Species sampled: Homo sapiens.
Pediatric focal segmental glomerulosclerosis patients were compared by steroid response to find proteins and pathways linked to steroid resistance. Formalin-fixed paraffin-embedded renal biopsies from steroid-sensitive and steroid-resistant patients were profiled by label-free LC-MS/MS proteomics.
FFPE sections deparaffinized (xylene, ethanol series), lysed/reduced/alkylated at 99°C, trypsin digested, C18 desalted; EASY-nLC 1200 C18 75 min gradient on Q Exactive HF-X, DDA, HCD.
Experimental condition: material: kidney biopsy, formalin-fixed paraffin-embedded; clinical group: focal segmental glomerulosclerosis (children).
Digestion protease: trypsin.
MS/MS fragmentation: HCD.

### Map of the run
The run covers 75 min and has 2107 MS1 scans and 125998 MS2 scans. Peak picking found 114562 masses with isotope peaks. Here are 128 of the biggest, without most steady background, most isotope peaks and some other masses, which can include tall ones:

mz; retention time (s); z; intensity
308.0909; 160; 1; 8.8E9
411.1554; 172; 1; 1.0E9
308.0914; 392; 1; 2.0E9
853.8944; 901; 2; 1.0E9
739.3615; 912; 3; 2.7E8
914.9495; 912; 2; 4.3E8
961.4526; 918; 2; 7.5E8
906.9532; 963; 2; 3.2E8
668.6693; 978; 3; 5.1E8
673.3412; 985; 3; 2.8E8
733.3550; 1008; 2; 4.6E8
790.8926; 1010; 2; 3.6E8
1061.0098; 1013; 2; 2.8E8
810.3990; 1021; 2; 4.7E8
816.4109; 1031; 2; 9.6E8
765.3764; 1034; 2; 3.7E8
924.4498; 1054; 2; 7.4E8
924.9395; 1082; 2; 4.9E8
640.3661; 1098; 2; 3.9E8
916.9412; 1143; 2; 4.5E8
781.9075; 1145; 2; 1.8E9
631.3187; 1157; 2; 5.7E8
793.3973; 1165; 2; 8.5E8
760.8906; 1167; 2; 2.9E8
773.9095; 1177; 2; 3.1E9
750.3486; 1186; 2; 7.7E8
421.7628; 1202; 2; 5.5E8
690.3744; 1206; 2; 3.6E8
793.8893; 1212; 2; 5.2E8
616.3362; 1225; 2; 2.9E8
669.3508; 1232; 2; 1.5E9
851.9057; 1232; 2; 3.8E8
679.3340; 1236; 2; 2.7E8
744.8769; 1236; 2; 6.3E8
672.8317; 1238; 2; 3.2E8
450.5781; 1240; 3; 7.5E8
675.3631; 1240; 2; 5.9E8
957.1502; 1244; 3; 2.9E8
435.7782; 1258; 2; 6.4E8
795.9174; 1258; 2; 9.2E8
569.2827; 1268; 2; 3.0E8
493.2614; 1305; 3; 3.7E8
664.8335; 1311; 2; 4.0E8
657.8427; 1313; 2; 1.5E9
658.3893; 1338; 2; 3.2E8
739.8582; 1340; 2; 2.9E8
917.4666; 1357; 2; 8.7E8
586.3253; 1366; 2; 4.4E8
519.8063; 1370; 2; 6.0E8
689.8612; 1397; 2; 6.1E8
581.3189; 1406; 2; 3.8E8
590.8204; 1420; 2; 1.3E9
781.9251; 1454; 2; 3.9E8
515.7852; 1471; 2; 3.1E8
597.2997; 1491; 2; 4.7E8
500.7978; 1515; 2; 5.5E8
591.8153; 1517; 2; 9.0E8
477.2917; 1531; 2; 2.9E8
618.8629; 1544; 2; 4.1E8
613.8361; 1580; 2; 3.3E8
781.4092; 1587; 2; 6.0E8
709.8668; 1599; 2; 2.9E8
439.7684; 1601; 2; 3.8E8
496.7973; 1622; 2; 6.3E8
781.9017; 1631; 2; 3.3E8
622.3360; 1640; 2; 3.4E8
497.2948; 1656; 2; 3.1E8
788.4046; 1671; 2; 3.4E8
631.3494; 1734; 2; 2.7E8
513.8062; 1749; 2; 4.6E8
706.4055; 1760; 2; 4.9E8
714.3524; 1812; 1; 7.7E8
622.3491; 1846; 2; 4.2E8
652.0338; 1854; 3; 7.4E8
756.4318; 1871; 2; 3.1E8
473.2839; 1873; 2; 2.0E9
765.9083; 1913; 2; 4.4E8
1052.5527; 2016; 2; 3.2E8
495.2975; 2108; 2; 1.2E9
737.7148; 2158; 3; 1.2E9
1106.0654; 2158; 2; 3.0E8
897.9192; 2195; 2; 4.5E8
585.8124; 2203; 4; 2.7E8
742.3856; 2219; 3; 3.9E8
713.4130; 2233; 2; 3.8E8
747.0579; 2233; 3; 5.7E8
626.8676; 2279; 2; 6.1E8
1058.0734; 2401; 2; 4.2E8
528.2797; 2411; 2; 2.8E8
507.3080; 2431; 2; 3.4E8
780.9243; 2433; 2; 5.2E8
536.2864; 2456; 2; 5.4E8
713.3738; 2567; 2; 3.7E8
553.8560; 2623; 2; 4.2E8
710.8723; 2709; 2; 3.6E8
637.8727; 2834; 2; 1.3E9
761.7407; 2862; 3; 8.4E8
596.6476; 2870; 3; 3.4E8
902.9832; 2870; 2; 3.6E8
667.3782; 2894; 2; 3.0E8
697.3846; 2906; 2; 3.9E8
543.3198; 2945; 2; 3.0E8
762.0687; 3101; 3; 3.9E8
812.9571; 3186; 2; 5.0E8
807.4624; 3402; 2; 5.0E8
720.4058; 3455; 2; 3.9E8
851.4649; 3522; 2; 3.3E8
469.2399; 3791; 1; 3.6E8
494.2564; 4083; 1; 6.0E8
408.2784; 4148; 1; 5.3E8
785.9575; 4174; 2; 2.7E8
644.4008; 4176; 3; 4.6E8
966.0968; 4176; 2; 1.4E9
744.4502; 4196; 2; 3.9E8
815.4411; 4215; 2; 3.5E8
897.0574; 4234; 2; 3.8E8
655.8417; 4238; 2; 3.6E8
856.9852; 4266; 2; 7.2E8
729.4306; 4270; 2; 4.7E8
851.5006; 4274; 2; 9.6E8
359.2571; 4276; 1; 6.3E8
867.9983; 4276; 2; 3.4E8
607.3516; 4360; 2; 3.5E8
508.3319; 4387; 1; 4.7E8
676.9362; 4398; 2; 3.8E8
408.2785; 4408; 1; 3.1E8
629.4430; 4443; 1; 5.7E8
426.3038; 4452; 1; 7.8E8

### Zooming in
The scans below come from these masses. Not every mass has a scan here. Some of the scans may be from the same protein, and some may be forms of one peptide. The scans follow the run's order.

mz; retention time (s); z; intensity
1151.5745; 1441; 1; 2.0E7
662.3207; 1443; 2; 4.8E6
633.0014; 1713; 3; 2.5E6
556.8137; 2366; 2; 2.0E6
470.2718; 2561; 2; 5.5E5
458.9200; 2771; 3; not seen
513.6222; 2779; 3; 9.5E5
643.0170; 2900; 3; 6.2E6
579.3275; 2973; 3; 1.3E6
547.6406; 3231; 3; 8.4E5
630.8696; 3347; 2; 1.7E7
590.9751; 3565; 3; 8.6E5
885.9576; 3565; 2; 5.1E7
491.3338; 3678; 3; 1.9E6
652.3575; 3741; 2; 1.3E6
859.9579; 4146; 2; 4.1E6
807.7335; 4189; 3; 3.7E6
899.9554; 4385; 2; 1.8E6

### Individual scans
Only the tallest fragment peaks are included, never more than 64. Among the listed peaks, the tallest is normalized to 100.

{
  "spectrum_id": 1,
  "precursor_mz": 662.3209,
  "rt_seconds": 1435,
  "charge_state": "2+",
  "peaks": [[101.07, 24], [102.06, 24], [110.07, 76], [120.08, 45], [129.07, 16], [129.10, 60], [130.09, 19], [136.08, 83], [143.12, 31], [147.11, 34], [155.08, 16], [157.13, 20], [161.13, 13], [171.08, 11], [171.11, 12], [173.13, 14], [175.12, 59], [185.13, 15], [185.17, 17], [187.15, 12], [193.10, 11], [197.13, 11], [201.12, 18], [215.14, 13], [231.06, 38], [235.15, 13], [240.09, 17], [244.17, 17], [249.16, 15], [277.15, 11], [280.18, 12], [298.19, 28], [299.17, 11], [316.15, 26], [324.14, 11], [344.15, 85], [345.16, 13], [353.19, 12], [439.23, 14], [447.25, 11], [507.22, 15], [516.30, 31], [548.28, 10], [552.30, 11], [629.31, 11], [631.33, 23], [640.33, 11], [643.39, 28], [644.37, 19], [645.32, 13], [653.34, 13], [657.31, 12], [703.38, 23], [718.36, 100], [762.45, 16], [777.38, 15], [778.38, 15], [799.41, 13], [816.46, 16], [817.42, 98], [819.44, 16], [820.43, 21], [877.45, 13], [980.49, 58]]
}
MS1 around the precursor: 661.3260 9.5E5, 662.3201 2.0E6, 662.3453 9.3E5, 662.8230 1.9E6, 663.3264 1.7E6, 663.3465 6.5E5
Proposed sequence: unknown

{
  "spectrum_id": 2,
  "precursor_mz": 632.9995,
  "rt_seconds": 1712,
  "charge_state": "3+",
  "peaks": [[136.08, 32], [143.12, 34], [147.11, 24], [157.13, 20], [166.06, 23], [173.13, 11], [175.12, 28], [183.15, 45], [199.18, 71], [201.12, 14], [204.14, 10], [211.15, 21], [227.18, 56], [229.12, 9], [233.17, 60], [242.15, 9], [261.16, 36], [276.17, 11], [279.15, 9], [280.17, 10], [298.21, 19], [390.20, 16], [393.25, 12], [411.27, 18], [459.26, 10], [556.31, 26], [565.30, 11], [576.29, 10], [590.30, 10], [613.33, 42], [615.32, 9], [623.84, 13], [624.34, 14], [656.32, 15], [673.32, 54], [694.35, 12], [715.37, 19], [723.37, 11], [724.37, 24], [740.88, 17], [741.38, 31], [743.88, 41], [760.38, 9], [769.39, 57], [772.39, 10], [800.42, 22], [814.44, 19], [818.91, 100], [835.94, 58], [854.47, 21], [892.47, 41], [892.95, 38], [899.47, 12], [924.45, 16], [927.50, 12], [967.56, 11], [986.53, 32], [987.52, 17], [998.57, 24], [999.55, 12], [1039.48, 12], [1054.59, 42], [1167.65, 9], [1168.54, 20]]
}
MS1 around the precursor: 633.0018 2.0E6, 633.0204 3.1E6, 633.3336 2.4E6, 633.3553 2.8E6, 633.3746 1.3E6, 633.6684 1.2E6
Proposed sequence: IFVGGIK[Methyl]EDTEEYNLR
Confidence: 80%
Other contenders: IFVGGIKE[Methyl]DTEEYNLR [5%]
From: Heterogeneous nuclear ribonucleoprotein A3 (HNRNPA3, P51991)
Matched peaks (first sequence): [(136.08, "immonium Y"), (175.12, "y1"), (233.17, "a2"), (261.16, "b2"), (565.30, "y4"), (694.35, "y5"), (740.88, "y12^2"), (741.38, "y12^2 M+1"), (760.38, "y13-18^2"), (769.39, "y13^2"), (818.91, "y14^2"), (924.45, "y7"), (1039.48, "y8"), (1168.54, "y9")]

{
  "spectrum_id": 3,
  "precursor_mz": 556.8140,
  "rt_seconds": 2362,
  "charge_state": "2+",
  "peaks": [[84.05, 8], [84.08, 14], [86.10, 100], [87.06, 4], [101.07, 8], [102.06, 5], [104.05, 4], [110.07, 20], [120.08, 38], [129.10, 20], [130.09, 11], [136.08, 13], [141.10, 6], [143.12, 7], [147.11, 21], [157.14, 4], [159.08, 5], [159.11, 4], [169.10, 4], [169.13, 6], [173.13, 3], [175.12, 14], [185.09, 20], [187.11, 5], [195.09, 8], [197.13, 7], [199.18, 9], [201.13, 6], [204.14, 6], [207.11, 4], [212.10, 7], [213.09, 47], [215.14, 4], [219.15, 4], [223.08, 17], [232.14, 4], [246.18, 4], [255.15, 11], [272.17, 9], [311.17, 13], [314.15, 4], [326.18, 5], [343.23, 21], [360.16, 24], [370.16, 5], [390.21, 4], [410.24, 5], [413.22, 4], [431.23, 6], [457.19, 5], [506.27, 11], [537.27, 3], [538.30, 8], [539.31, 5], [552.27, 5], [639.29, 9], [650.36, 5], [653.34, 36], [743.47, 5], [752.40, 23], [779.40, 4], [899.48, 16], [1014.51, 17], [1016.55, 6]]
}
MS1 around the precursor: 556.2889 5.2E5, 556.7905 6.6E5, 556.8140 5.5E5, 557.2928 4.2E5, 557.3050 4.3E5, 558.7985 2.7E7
Proposed sequence: [Formyl]-GHFSISIPVK
Confidence: 85%
From: Alpha-2-macroglobulin (A2M, P01023)
Matched peaks: [(84.08, "immonium K-17"), (86.10, "immonium L/I"), (110.07, "immonium H"), (120.08, "immonium F"), (129.10, "y1-18"), (130.09, "y1-17"), (147.11, "y1"), (195.09, "a2"), (223.08, "b2"), (246.18, "y2"), (343.23, "y3"), (370.16, "b3"), (552.27, "b5-18"), (639.29, "b6-18"), (743.47, "y7")]

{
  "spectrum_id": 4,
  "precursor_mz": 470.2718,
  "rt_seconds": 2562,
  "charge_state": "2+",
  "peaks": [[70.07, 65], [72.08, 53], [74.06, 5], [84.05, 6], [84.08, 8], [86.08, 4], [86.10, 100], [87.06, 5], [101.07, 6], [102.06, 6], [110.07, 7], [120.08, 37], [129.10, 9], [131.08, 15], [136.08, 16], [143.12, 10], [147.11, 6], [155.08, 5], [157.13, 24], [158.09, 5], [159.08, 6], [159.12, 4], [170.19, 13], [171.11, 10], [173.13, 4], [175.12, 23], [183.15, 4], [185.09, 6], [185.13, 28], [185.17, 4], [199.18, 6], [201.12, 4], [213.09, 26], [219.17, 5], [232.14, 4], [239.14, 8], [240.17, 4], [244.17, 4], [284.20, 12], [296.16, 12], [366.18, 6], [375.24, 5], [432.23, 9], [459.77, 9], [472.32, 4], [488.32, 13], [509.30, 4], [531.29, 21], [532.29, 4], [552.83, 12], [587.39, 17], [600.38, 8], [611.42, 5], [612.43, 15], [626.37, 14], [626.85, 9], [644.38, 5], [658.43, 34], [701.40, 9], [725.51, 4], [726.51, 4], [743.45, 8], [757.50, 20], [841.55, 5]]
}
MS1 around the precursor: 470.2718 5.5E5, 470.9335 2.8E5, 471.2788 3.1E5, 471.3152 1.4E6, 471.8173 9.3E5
Proposed sequence: [Formyl]-LPGIVAEGR
Confidence: 90%
From: Antithrombin-III (SERPINC1, P01008)
Matched peaks: [(70.07, "immonium P"), (72.08, "immonium V"), (84.05, "immonium E-18"), (86.10, "immonium L/I"), (102.06, "immonium E"), (158.09, "y1-17"), (175.12, "y1"), (232.14, "y2"), (239.14, "b2"), (284.20, "int(IVA)"), (296.16, "b3"), (432.23, "y4"), (531.29, "y5"), (626.37, "y6-18"), (644.38, "y6"), (701.40, "y7")]

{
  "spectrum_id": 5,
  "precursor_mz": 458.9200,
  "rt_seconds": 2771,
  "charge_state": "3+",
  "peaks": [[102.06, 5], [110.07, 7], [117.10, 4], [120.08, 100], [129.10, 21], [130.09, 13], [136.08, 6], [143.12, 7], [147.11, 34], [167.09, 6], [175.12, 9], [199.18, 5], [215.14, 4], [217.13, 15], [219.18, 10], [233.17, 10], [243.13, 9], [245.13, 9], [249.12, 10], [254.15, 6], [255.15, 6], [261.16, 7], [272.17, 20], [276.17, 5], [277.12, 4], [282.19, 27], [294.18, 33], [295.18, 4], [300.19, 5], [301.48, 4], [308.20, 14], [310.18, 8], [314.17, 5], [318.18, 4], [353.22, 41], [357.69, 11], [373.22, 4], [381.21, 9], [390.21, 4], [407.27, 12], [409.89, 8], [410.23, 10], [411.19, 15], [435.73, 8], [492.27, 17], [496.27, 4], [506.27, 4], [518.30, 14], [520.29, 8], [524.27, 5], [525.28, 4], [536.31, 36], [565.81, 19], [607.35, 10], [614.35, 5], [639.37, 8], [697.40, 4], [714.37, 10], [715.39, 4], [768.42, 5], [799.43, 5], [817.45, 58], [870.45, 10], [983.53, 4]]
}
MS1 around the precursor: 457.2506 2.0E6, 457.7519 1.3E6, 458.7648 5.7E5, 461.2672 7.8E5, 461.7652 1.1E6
Proposed sequence: FPFLGVH[Carbamidomethyl]FTPR
Confidence: 90%
From: L-2-hydroxyglutarate dehydrogenase, mitochondrial (L2HGDH, Q9H9P8)
Matched peaks: [(110.07, "immonium H"), (120.08, "immonium F"), (175.12, "y1"), (217.13, "a2"), (245.13, "b2"), (255.15, "y2-17"), (272.17, "y2"), (357.69, "y5^2"), (373.22, "y3"), (409.89, "y10^3"), (410.23, "y10^3 M+1"), (435.73, "y7^2"), (492.27, "y8^2"), (520.29, "y4"), (565.81, "y9^2"), (614.35, "y10^2"), (714.37, "y5"), (870.45, "y7"), (983.53, "y8")]

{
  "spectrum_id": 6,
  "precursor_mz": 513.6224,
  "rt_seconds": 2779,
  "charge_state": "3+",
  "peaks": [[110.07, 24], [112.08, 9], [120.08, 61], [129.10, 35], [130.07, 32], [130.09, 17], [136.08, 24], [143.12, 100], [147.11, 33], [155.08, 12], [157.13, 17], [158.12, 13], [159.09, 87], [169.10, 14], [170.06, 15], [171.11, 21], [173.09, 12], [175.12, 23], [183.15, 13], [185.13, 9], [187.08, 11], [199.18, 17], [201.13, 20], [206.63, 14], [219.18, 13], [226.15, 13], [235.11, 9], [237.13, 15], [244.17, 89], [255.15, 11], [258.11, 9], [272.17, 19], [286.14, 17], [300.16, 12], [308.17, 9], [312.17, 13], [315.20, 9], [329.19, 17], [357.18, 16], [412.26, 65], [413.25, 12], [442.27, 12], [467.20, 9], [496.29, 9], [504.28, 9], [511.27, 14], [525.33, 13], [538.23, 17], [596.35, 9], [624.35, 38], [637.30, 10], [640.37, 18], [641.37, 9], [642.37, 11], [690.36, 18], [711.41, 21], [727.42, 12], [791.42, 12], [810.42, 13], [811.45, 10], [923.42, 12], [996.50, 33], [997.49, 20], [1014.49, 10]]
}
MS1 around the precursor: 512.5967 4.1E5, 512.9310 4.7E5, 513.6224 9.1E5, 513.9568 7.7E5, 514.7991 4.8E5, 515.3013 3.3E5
Proposed sequence: EAWK[Methyl]IWADIPAPK
Confidence: 65%
Other contenders: E[Methyl]AWKIWADIPAPK [25%]
From: Alpha-aminoadipic semialdehyde dehydrogenase (ALDH7A1, P49419)
Matched peaks (first sequence): [(129.10, "y1-18"), (130.09, "y1-17"), (147.11, "y1"), (159.09, "immonium W"), (173.09, "a2"), (206.63, "y4^2"), (226.15, "y2-18"), (244.17, "y2"), (315.20, "y3"), (412.26, "y4"), (511.27, "b4-18"), (624.35, "b5-18"), (640.37, "y6"), (642.37, "b5"), (711.41, "y7"), (810.42, "b6-18"), (996.50, "b8-18"), (997.49, "b8-17")]

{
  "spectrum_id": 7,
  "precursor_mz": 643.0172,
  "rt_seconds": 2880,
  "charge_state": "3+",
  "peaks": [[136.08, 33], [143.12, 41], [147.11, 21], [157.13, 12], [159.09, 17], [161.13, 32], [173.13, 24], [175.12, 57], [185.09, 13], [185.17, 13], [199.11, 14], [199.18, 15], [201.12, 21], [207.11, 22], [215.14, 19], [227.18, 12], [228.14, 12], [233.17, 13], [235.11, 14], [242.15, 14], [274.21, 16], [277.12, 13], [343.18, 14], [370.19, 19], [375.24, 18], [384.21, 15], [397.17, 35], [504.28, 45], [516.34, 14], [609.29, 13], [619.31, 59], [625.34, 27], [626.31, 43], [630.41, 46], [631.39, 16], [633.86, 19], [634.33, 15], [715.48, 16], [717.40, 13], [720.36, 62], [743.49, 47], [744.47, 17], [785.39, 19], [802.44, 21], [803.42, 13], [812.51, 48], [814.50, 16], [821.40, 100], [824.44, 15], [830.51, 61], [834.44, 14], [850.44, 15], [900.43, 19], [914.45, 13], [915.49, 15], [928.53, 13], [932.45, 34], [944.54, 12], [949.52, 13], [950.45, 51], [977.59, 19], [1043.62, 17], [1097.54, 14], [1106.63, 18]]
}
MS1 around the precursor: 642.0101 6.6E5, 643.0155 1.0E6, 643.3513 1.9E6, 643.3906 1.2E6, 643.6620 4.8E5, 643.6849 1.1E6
Proposed sequence: not identified

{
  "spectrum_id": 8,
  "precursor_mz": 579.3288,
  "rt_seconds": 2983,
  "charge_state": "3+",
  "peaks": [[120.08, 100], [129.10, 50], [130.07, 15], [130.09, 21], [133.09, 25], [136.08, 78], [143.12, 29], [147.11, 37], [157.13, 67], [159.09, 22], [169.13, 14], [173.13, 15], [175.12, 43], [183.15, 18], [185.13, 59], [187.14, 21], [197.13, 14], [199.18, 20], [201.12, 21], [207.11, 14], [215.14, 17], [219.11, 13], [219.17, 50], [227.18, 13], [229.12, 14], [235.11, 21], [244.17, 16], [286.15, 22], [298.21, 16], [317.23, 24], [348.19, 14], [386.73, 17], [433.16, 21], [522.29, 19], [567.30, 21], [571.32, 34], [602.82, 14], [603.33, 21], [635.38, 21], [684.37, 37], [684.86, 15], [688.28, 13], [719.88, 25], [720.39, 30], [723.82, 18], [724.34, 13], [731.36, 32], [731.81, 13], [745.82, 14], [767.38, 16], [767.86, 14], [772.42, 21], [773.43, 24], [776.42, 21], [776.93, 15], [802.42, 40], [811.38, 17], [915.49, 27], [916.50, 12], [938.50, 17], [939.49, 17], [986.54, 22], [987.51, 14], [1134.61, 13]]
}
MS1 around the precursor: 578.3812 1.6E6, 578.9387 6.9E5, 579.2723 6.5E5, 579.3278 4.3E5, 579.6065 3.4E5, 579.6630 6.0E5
Proposed sequence: ALLAYAFALAGNQDK[Methyl]R
Confidence: 90%
From: Alpha-2-macroglobulin (A2M, P01023)
Matched peaks: [(120.08, "immonium F"), (136.08, "immonium Y"), (157.13, "a2"), (175.12, "y1"), (185.13, "b2"), (298.21, "b3"), (317.23, "y2"), (348.19, "int(LAY)"), (567.30, "y10^2"), (602.82, "y11^2"), (603.33, "y11^2 M+1"), (684.37, "y12^2"), (719.88, "y13^2"), (772.42, "b15-18^2"), (776.42, "y14^2"), (802.42, "y7"), (915.49, "y8"), (986.54, "y9")]

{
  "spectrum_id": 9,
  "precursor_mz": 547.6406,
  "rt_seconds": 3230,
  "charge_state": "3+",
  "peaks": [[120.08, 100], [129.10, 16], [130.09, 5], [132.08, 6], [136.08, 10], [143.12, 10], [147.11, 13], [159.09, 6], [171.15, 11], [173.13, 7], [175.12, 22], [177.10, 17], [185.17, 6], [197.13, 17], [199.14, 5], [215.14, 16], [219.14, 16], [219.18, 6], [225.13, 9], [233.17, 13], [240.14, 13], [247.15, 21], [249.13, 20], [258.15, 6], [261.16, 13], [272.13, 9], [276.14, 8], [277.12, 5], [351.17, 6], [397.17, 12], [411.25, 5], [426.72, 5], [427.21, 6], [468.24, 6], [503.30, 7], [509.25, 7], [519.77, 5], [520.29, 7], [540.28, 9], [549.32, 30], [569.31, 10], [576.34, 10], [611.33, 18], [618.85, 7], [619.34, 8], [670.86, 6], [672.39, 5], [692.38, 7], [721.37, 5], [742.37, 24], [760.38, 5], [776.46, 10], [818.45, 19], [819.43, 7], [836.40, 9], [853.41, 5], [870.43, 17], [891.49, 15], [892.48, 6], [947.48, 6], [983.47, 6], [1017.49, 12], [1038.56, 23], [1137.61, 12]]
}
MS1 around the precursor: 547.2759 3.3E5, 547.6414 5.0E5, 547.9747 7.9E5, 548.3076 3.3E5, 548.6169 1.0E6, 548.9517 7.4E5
Proposed sequence: GSIFVVFDSIESAK[Methyl]K
Confidence: 65%
Other contenders: GSIFVVFDSIE[Methyl]SAKK [25%]
From: Lupus La protein (SSB, P05455)
Matched peaks (first sequence): [(120.08, "immonium F"), (129.10, "y1-18"), (130.09, "y1-17"), (147.11, "y1"), (215.14, "y4-18^2"), (240.14, "b3-18"), (258.15, "b3"), (519.77, "y9^2"), (569.31, "y10^2"), (576.34, "y5"), (618.85, "y11^2"), (672.39, "y6-17"), (692.38, "y12^2"), (776.46, "y7"), (891.49, "y8"), (1038.56, "y9"), (1137.61, "y10")]

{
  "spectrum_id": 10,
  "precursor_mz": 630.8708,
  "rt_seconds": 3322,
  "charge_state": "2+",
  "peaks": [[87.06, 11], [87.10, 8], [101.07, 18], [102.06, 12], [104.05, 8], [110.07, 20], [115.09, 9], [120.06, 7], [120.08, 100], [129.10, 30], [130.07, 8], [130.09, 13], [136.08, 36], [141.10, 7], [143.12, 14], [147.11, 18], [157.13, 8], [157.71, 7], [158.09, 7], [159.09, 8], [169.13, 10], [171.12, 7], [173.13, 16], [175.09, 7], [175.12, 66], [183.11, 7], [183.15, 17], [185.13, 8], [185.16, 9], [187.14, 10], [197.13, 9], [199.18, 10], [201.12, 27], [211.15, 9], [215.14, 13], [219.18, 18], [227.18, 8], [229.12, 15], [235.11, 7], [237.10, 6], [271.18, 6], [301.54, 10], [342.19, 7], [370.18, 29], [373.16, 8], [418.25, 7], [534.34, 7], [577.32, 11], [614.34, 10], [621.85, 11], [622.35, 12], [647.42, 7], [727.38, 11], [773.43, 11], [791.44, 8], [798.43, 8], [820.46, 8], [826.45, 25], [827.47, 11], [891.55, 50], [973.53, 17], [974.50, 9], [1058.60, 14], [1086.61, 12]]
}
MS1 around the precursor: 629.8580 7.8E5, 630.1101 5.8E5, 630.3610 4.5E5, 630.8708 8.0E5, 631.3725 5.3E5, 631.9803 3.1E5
Proposed sequence: [Formyl]-ANRPFLVFIR
Confidence: 70%
From: Antithrombin-III (SERPINC1, P01008), if the peptide is right
Matched peaks: [(87.06, "immonium N"), (120.08, "immonium F"), (158.09, "y1-17"), (175.12, "y1"), (271.18, "y2-17"), (342.19, "a3"), (370.18, "b3"), (418.25, "y3-17"), (534.34, "y4"), (621.85, "precursor-18^2"), (622.35, "precursor-17^2"), (647.42, "y5"), (727.38, "b6"), (826.45, "b7"), (891.55, "y7"), (973.53, "b8"), (1086.61, "b9")]

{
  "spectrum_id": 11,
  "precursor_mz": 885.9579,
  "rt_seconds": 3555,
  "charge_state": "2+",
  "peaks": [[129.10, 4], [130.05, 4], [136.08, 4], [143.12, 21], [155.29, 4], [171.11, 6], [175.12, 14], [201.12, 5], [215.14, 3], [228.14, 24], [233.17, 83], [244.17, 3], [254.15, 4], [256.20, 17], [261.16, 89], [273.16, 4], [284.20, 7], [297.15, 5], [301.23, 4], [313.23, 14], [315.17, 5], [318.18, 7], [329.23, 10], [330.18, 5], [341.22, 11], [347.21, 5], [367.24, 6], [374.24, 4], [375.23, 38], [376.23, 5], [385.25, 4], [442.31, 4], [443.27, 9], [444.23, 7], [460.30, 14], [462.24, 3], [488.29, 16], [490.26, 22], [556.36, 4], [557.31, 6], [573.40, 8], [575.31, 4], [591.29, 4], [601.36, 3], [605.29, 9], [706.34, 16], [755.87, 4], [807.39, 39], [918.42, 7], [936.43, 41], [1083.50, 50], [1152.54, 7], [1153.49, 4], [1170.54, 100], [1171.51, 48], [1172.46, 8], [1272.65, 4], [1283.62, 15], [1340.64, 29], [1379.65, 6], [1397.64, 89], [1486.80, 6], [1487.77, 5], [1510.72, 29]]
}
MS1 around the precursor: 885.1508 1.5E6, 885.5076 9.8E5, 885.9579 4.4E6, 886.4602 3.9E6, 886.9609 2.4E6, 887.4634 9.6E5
Proposed sequence: LFIGGLSFETTDDSLR
Confidence: 99%
From: Heterogeneous nuclear ribonucleoprotein A3 (HNRNPA3, P51991)
Matched peaks: [(143.12, "int(IG-28)"), (171.11, "int(IG)"), (175.12, "y1"), (201.12, "int(LS)"), (228.14, "int(IGG)"), (233.17, "a2"), (261.16, "b2"), (315.17, "int(GGLS)"), (318.18, "int(FIG)"), (341.22, "int(IGGL)"), (374.24, "b3"), (375.23, "y3"), (460.30, "a5"), (488.29, "b5"), (490.26, "y4"), (601.36, "b6"), (605.29, "y5"), (706.34, "y6"), (755.87, "y14^2"), (807.39, "y7"), (918.42, "y8-18"), (936.43, "y8"), (1083.50, "y9"), (1152.54, "y10-18"), (1170.54, "y10"), (1283.62, "y11"), (1340.64, "y12"), (1379.65, "y13-18"), (1397.64, "y13"), (1510.72, "y14")]

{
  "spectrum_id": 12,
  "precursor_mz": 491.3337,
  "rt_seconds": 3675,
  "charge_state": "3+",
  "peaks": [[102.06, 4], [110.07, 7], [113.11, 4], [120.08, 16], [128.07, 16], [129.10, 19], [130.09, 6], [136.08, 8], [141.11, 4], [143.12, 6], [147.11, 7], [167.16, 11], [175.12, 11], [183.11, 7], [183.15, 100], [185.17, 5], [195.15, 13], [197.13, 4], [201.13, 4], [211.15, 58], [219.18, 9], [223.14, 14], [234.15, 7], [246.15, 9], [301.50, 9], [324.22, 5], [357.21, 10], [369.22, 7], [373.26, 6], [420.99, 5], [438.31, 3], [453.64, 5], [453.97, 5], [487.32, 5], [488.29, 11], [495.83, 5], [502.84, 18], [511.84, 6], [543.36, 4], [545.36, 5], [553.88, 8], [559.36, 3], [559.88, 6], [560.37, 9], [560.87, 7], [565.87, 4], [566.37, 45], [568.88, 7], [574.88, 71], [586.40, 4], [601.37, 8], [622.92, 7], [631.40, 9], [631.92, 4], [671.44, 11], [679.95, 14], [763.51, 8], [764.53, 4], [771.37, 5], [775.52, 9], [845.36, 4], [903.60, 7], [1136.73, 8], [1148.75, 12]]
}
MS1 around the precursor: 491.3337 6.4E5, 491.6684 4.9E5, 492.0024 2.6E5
Proposed sequence: LPIKVKIIPTPPR
Confidence: 75%
From: Membrane-bound transcription factor site-1 protease (MBTPS1, Q14703), if the peptide is right
Matched peaks: [(175.12, "y1"), (183.15, "a2"), (211.15, "b2"), (324.22, "b3"), (369.22, "y3"), (438.31, "int(PIKV)"), (453.64, "y12^3"), (453.97, "y12^3 M+1"), (565.87, "y10-18^2"), (566.37, "y10-17^2"), (574.88, "y10^2"), (622.92, "y11-17^2"), (671.44, "y12-17^2"), (679.95, "y12^2"), (1148.75, "y10")]

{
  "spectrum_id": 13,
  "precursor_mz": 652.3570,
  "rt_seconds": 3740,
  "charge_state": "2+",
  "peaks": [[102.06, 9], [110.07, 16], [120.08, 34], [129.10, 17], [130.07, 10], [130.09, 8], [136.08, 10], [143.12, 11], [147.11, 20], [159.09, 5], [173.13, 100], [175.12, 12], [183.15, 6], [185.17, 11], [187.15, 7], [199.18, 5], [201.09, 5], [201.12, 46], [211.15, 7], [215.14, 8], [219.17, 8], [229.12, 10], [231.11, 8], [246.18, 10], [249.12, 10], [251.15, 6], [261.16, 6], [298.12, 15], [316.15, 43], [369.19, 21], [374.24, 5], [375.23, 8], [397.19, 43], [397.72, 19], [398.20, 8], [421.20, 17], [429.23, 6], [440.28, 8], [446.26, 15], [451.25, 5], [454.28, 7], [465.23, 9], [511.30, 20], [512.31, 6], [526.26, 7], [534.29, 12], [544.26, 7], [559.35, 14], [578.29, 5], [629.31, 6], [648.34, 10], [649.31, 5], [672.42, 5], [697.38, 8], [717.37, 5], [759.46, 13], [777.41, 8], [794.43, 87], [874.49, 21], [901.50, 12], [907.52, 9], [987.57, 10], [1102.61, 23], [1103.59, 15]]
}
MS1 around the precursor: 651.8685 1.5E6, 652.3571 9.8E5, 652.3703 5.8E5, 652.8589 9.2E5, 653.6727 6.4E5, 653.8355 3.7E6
Proposed sequence: [Gln->pyro-Glu]-QWVIPWHLNK
Confidence: 99%
From: Large ribosomal subunit protein uL29m (MRPL47, Q9HD33)
Matched peaks: [(110.07, "immonium H"), (129.10, "y1-18"), (130.09, "y1-17"), (147.11, "y1"), (159.09, "immonium W"), (261.16, "y2"), (298.12, "b2"), (369.19, "a3"), (374.24, "y3"), (397.19, "b3"), (397.72, "y6^2"), (421.20, "int(PWH)"), (511.30, "y4"), (534.29, "int(IPWH)"), (697.38, "y5"), (777.41, "y6-17"), (794.43, "y6"), (907.52, "y7")]
Apparently also in the isolation window: SLDLDSIIAEVK [z=2] - b2 201.12, y2 246.18, b3 316.15, b4 429.23, y4 446.26, b5 544.26, y5 559.35, y7 759.46, y8 874.49, y9 987.57, y10 1102.61

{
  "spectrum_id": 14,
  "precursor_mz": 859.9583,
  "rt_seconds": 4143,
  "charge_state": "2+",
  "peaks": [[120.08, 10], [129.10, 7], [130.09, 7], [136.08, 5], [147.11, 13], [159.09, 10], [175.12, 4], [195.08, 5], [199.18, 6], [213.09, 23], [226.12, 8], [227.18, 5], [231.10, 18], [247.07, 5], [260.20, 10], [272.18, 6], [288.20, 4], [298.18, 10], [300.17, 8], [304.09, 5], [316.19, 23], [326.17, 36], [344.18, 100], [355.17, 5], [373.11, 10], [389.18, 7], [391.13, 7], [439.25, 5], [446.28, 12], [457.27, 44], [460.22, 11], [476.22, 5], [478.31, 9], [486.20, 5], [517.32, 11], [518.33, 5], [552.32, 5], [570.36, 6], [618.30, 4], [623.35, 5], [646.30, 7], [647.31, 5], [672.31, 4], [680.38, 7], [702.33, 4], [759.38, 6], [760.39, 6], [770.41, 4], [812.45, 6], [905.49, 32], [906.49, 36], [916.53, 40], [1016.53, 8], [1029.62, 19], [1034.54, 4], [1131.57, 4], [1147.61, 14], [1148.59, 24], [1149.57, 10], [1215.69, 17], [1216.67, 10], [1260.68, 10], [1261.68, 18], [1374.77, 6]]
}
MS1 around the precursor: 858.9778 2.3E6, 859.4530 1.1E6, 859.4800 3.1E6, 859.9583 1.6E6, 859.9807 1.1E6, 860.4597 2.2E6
Proposed sequence: MDGSIWLGPNAVLAFK
Confidence: 99%
From: L-2-hydroxyglutarate dehydrogenase, mitochondrial (L2HGDH, Q9H9P8)
Matched peaks: [(120.08, "immonium F"), (129.10, "y1-18"), (130.09, "y1-17"), (147.11, "y1"), (159.09, "immonium W"), (247.07, "b2"), (304.09, "b3"), (391.13, "b4"), (478.31, "y4"), (486.20, "b5-18"), (916.53, "y9"), (1029.62, "y10"), (1215.69, "y11")]

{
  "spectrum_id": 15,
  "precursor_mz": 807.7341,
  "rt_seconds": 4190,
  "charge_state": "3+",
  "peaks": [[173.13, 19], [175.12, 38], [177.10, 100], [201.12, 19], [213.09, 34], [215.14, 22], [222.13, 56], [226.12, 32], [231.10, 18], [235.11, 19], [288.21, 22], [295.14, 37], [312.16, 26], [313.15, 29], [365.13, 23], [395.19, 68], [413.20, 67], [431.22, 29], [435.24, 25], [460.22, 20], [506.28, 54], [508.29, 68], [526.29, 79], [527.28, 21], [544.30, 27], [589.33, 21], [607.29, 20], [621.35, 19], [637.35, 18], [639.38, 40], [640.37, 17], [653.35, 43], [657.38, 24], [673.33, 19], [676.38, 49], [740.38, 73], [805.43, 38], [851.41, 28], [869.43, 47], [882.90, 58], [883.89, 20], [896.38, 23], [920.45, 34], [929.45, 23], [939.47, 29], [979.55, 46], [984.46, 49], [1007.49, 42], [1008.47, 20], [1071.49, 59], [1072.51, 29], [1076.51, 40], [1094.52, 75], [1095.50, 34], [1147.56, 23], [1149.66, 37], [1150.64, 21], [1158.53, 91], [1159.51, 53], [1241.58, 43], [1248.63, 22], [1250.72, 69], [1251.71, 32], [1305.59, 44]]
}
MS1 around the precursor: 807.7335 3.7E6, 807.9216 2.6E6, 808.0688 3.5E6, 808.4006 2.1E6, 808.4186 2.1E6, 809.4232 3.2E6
Proposed sequence: ETVTILPGASFFSSDESFAM[Oxidation]IR
Confidence: 99%
From: Succinyl-CoA:3-ketoacid coenzyme A transferase 1, mitochondrial (OXCT1, P55809)
Matched peaks: [(173.13, "int(TV-28)"), (175.12, "y1"), (201.12, "int(TV)"), (213.09, "b2-18"), (215.14, "int(TI)"), (226.12, "int(PGA)"), (231.10, "b2"), (235.11, "int(SF)"), (288.21, "y2"), (312.16, "b3-18"), (313.15, "int(PGAS)"), (413.20, "b4-18"), (431.22, "b4"), (435.24, "y3"), (506.28, "y4"), (526.29, "b5-18"), (544.30, "b5"), (607.29, "int(PGASFF)"), (639.38, "b6-18"), (653.35, "y5"), (657.38, "b6"), (740.38, "y6"), (805.43, "y7-64"), (851.41, "y7-18"), (869.43, "y7"), (882.90, "y16^2"), (984.46, "y8"), (1007.49, "y9-64"), (1071.49, "y9"), (1094.52, "y10-64"), (1158.53, "y10"), (1241.58, "y11-64"), (1305.59, "y11")]

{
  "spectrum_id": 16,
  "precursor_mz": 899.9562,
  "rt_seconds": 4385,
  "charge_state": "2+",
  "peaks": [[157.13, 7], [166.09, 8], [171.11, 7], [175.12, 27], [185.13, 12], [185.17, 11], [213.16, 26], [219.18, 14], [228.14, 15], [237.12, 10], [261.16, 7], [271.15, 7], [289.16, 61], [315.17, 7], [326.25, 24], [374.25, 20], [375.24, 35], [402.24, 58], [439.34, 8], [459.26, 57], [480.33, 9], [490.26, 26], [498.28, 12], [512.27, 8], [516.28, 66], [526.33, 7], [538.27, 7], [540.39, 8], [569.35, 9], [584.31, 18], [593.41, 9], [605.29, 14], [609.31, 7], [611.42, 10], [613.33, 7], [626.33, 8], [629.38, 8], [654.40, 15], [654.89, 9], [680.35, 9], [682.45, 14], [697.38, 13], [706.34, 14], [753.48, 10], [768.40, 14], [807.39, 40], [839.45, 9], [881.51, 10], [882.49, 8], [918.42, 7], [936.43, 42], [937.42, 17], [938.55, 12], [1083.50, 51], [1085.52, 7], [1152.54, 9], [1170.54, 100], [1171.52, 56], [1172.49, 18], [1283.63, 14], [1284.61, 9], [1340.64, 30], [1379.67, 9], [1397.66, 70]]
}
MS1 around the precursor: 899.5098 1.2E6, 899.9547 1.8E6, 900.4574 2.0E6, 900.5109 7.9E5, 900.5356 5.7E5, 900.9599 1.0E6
Compared with scan 11, this peptide measures about 28.00 Da heavier. Shared peaks include scan 11's y6, y7, y8, y9, y10, y11, y12 and y13. Moved by the same mass: scan 11's b2 to 289.16, b3 to 402.24, b5 to 516.28.
Proposed sequence: [Formyl]-LFIGGLSFETTDDSLR
Confidence: 90%
From: Heterogeneous nuclear ribonucleoprotein A3 (HNRNPA3, P51991)
Matched peaks: [(171.11, "int(IG)"), (175.12, "y1"), (228.14, "int(IGG)"), (261.16, "a2"), (271.15, "b2-18"), (289.16, "b2"), (315.17, "int(GGLS)"), (374.25, "a3"), (375.24, "y3"), (402.24, "b3"), (459.26, "b4"), (490.26, "y4"), (498.28, "b5-18"), (516.28, "b5"), (605.29, "y5"), (629.38, "b6"), (706.34, "y6"), (807.39, "y7"), (918.42, "y8-18"), (936.43, "y8"), (1083.50, "y9"), (1152.54, "y10-18"), (1170.54, "y10"), (1283.63, "y11"), (1340.64, "y12"), (1379.67, "y13-18"), (1397.66, "y13")]

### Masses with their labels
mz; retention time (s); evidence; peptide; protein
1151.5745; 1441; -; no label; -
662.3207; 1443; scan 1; no label; -
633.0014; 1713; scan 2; IFVGGIK[Methyl]EDTEEYNLR (site uncertain); HNRNPA3
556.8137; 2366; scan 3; [Formyl]-GHFSISIPVK; A2M
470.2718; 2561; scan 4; [Formyl]-LPGIVAEGR; SERPINC1
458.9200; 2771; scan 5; FPFLGVH[Carbamidomethyl]FTPR; L2HGDH
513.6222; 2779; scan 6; EAWK[Methyl]IWADIPAPK (site uncertain); ALDH7A1
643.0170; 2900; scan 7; no label; -
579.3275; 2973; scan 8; ALLAYAFALAGNQDK[Methyl]R; A2M
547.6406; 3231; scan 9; GSIFVVFDSIESAK[Methyl]K (site uncertain); SSB
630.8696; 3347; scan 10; [Formyl]-ANRPFLVFIR (uncertain); SERPINC1, if the peptide is right
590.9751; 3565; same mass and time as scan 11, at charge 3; LFIGGLSFETTDDSLR; HNRNPA3
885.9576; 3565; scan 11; LFIGGLSFETTDDSLR; HNRNPA3
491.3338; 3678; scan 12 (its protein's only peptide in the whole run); LPIKVKIIPTPPR (uncertain); MBTPS1, if the peptide is right (rests on one peptide)
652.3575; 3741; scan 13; [Gln->pyro-Glu]-QWVIPWHLNK; MRPL47
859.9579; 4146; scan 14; MDGSIWLGPNAVLAFK; L2HGDH
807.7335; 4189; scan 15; ETVTILPGASFFSSDESFAM[Oxidation]IR; OXCT1
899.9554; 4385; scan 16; [Formyl]-LFIGGLSFETTDDSLR; HNRNPA3

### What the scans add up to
- Scans 2, 11 and 16: 2 peptides of Heterogeneous nuclear ribonucleoprotein A3 (HNRNPA3, P51991). These scans cover residues 37-52 and 128-143 of its 378 residues.
- Scans 3 and 8: 2 peptides of Alpha-2-macroglobulin (A2M, P01023). These scans cover residues 522-531 and 1148-1163 of its 1474 residues.
- Scans 5 and 14: 2 peptides of L-2-hydroxyglutarate dehydrogenase, mitochondrial (L2HGDH, Q9H9P8). These scans cover residues 308-334 of its 463 residues.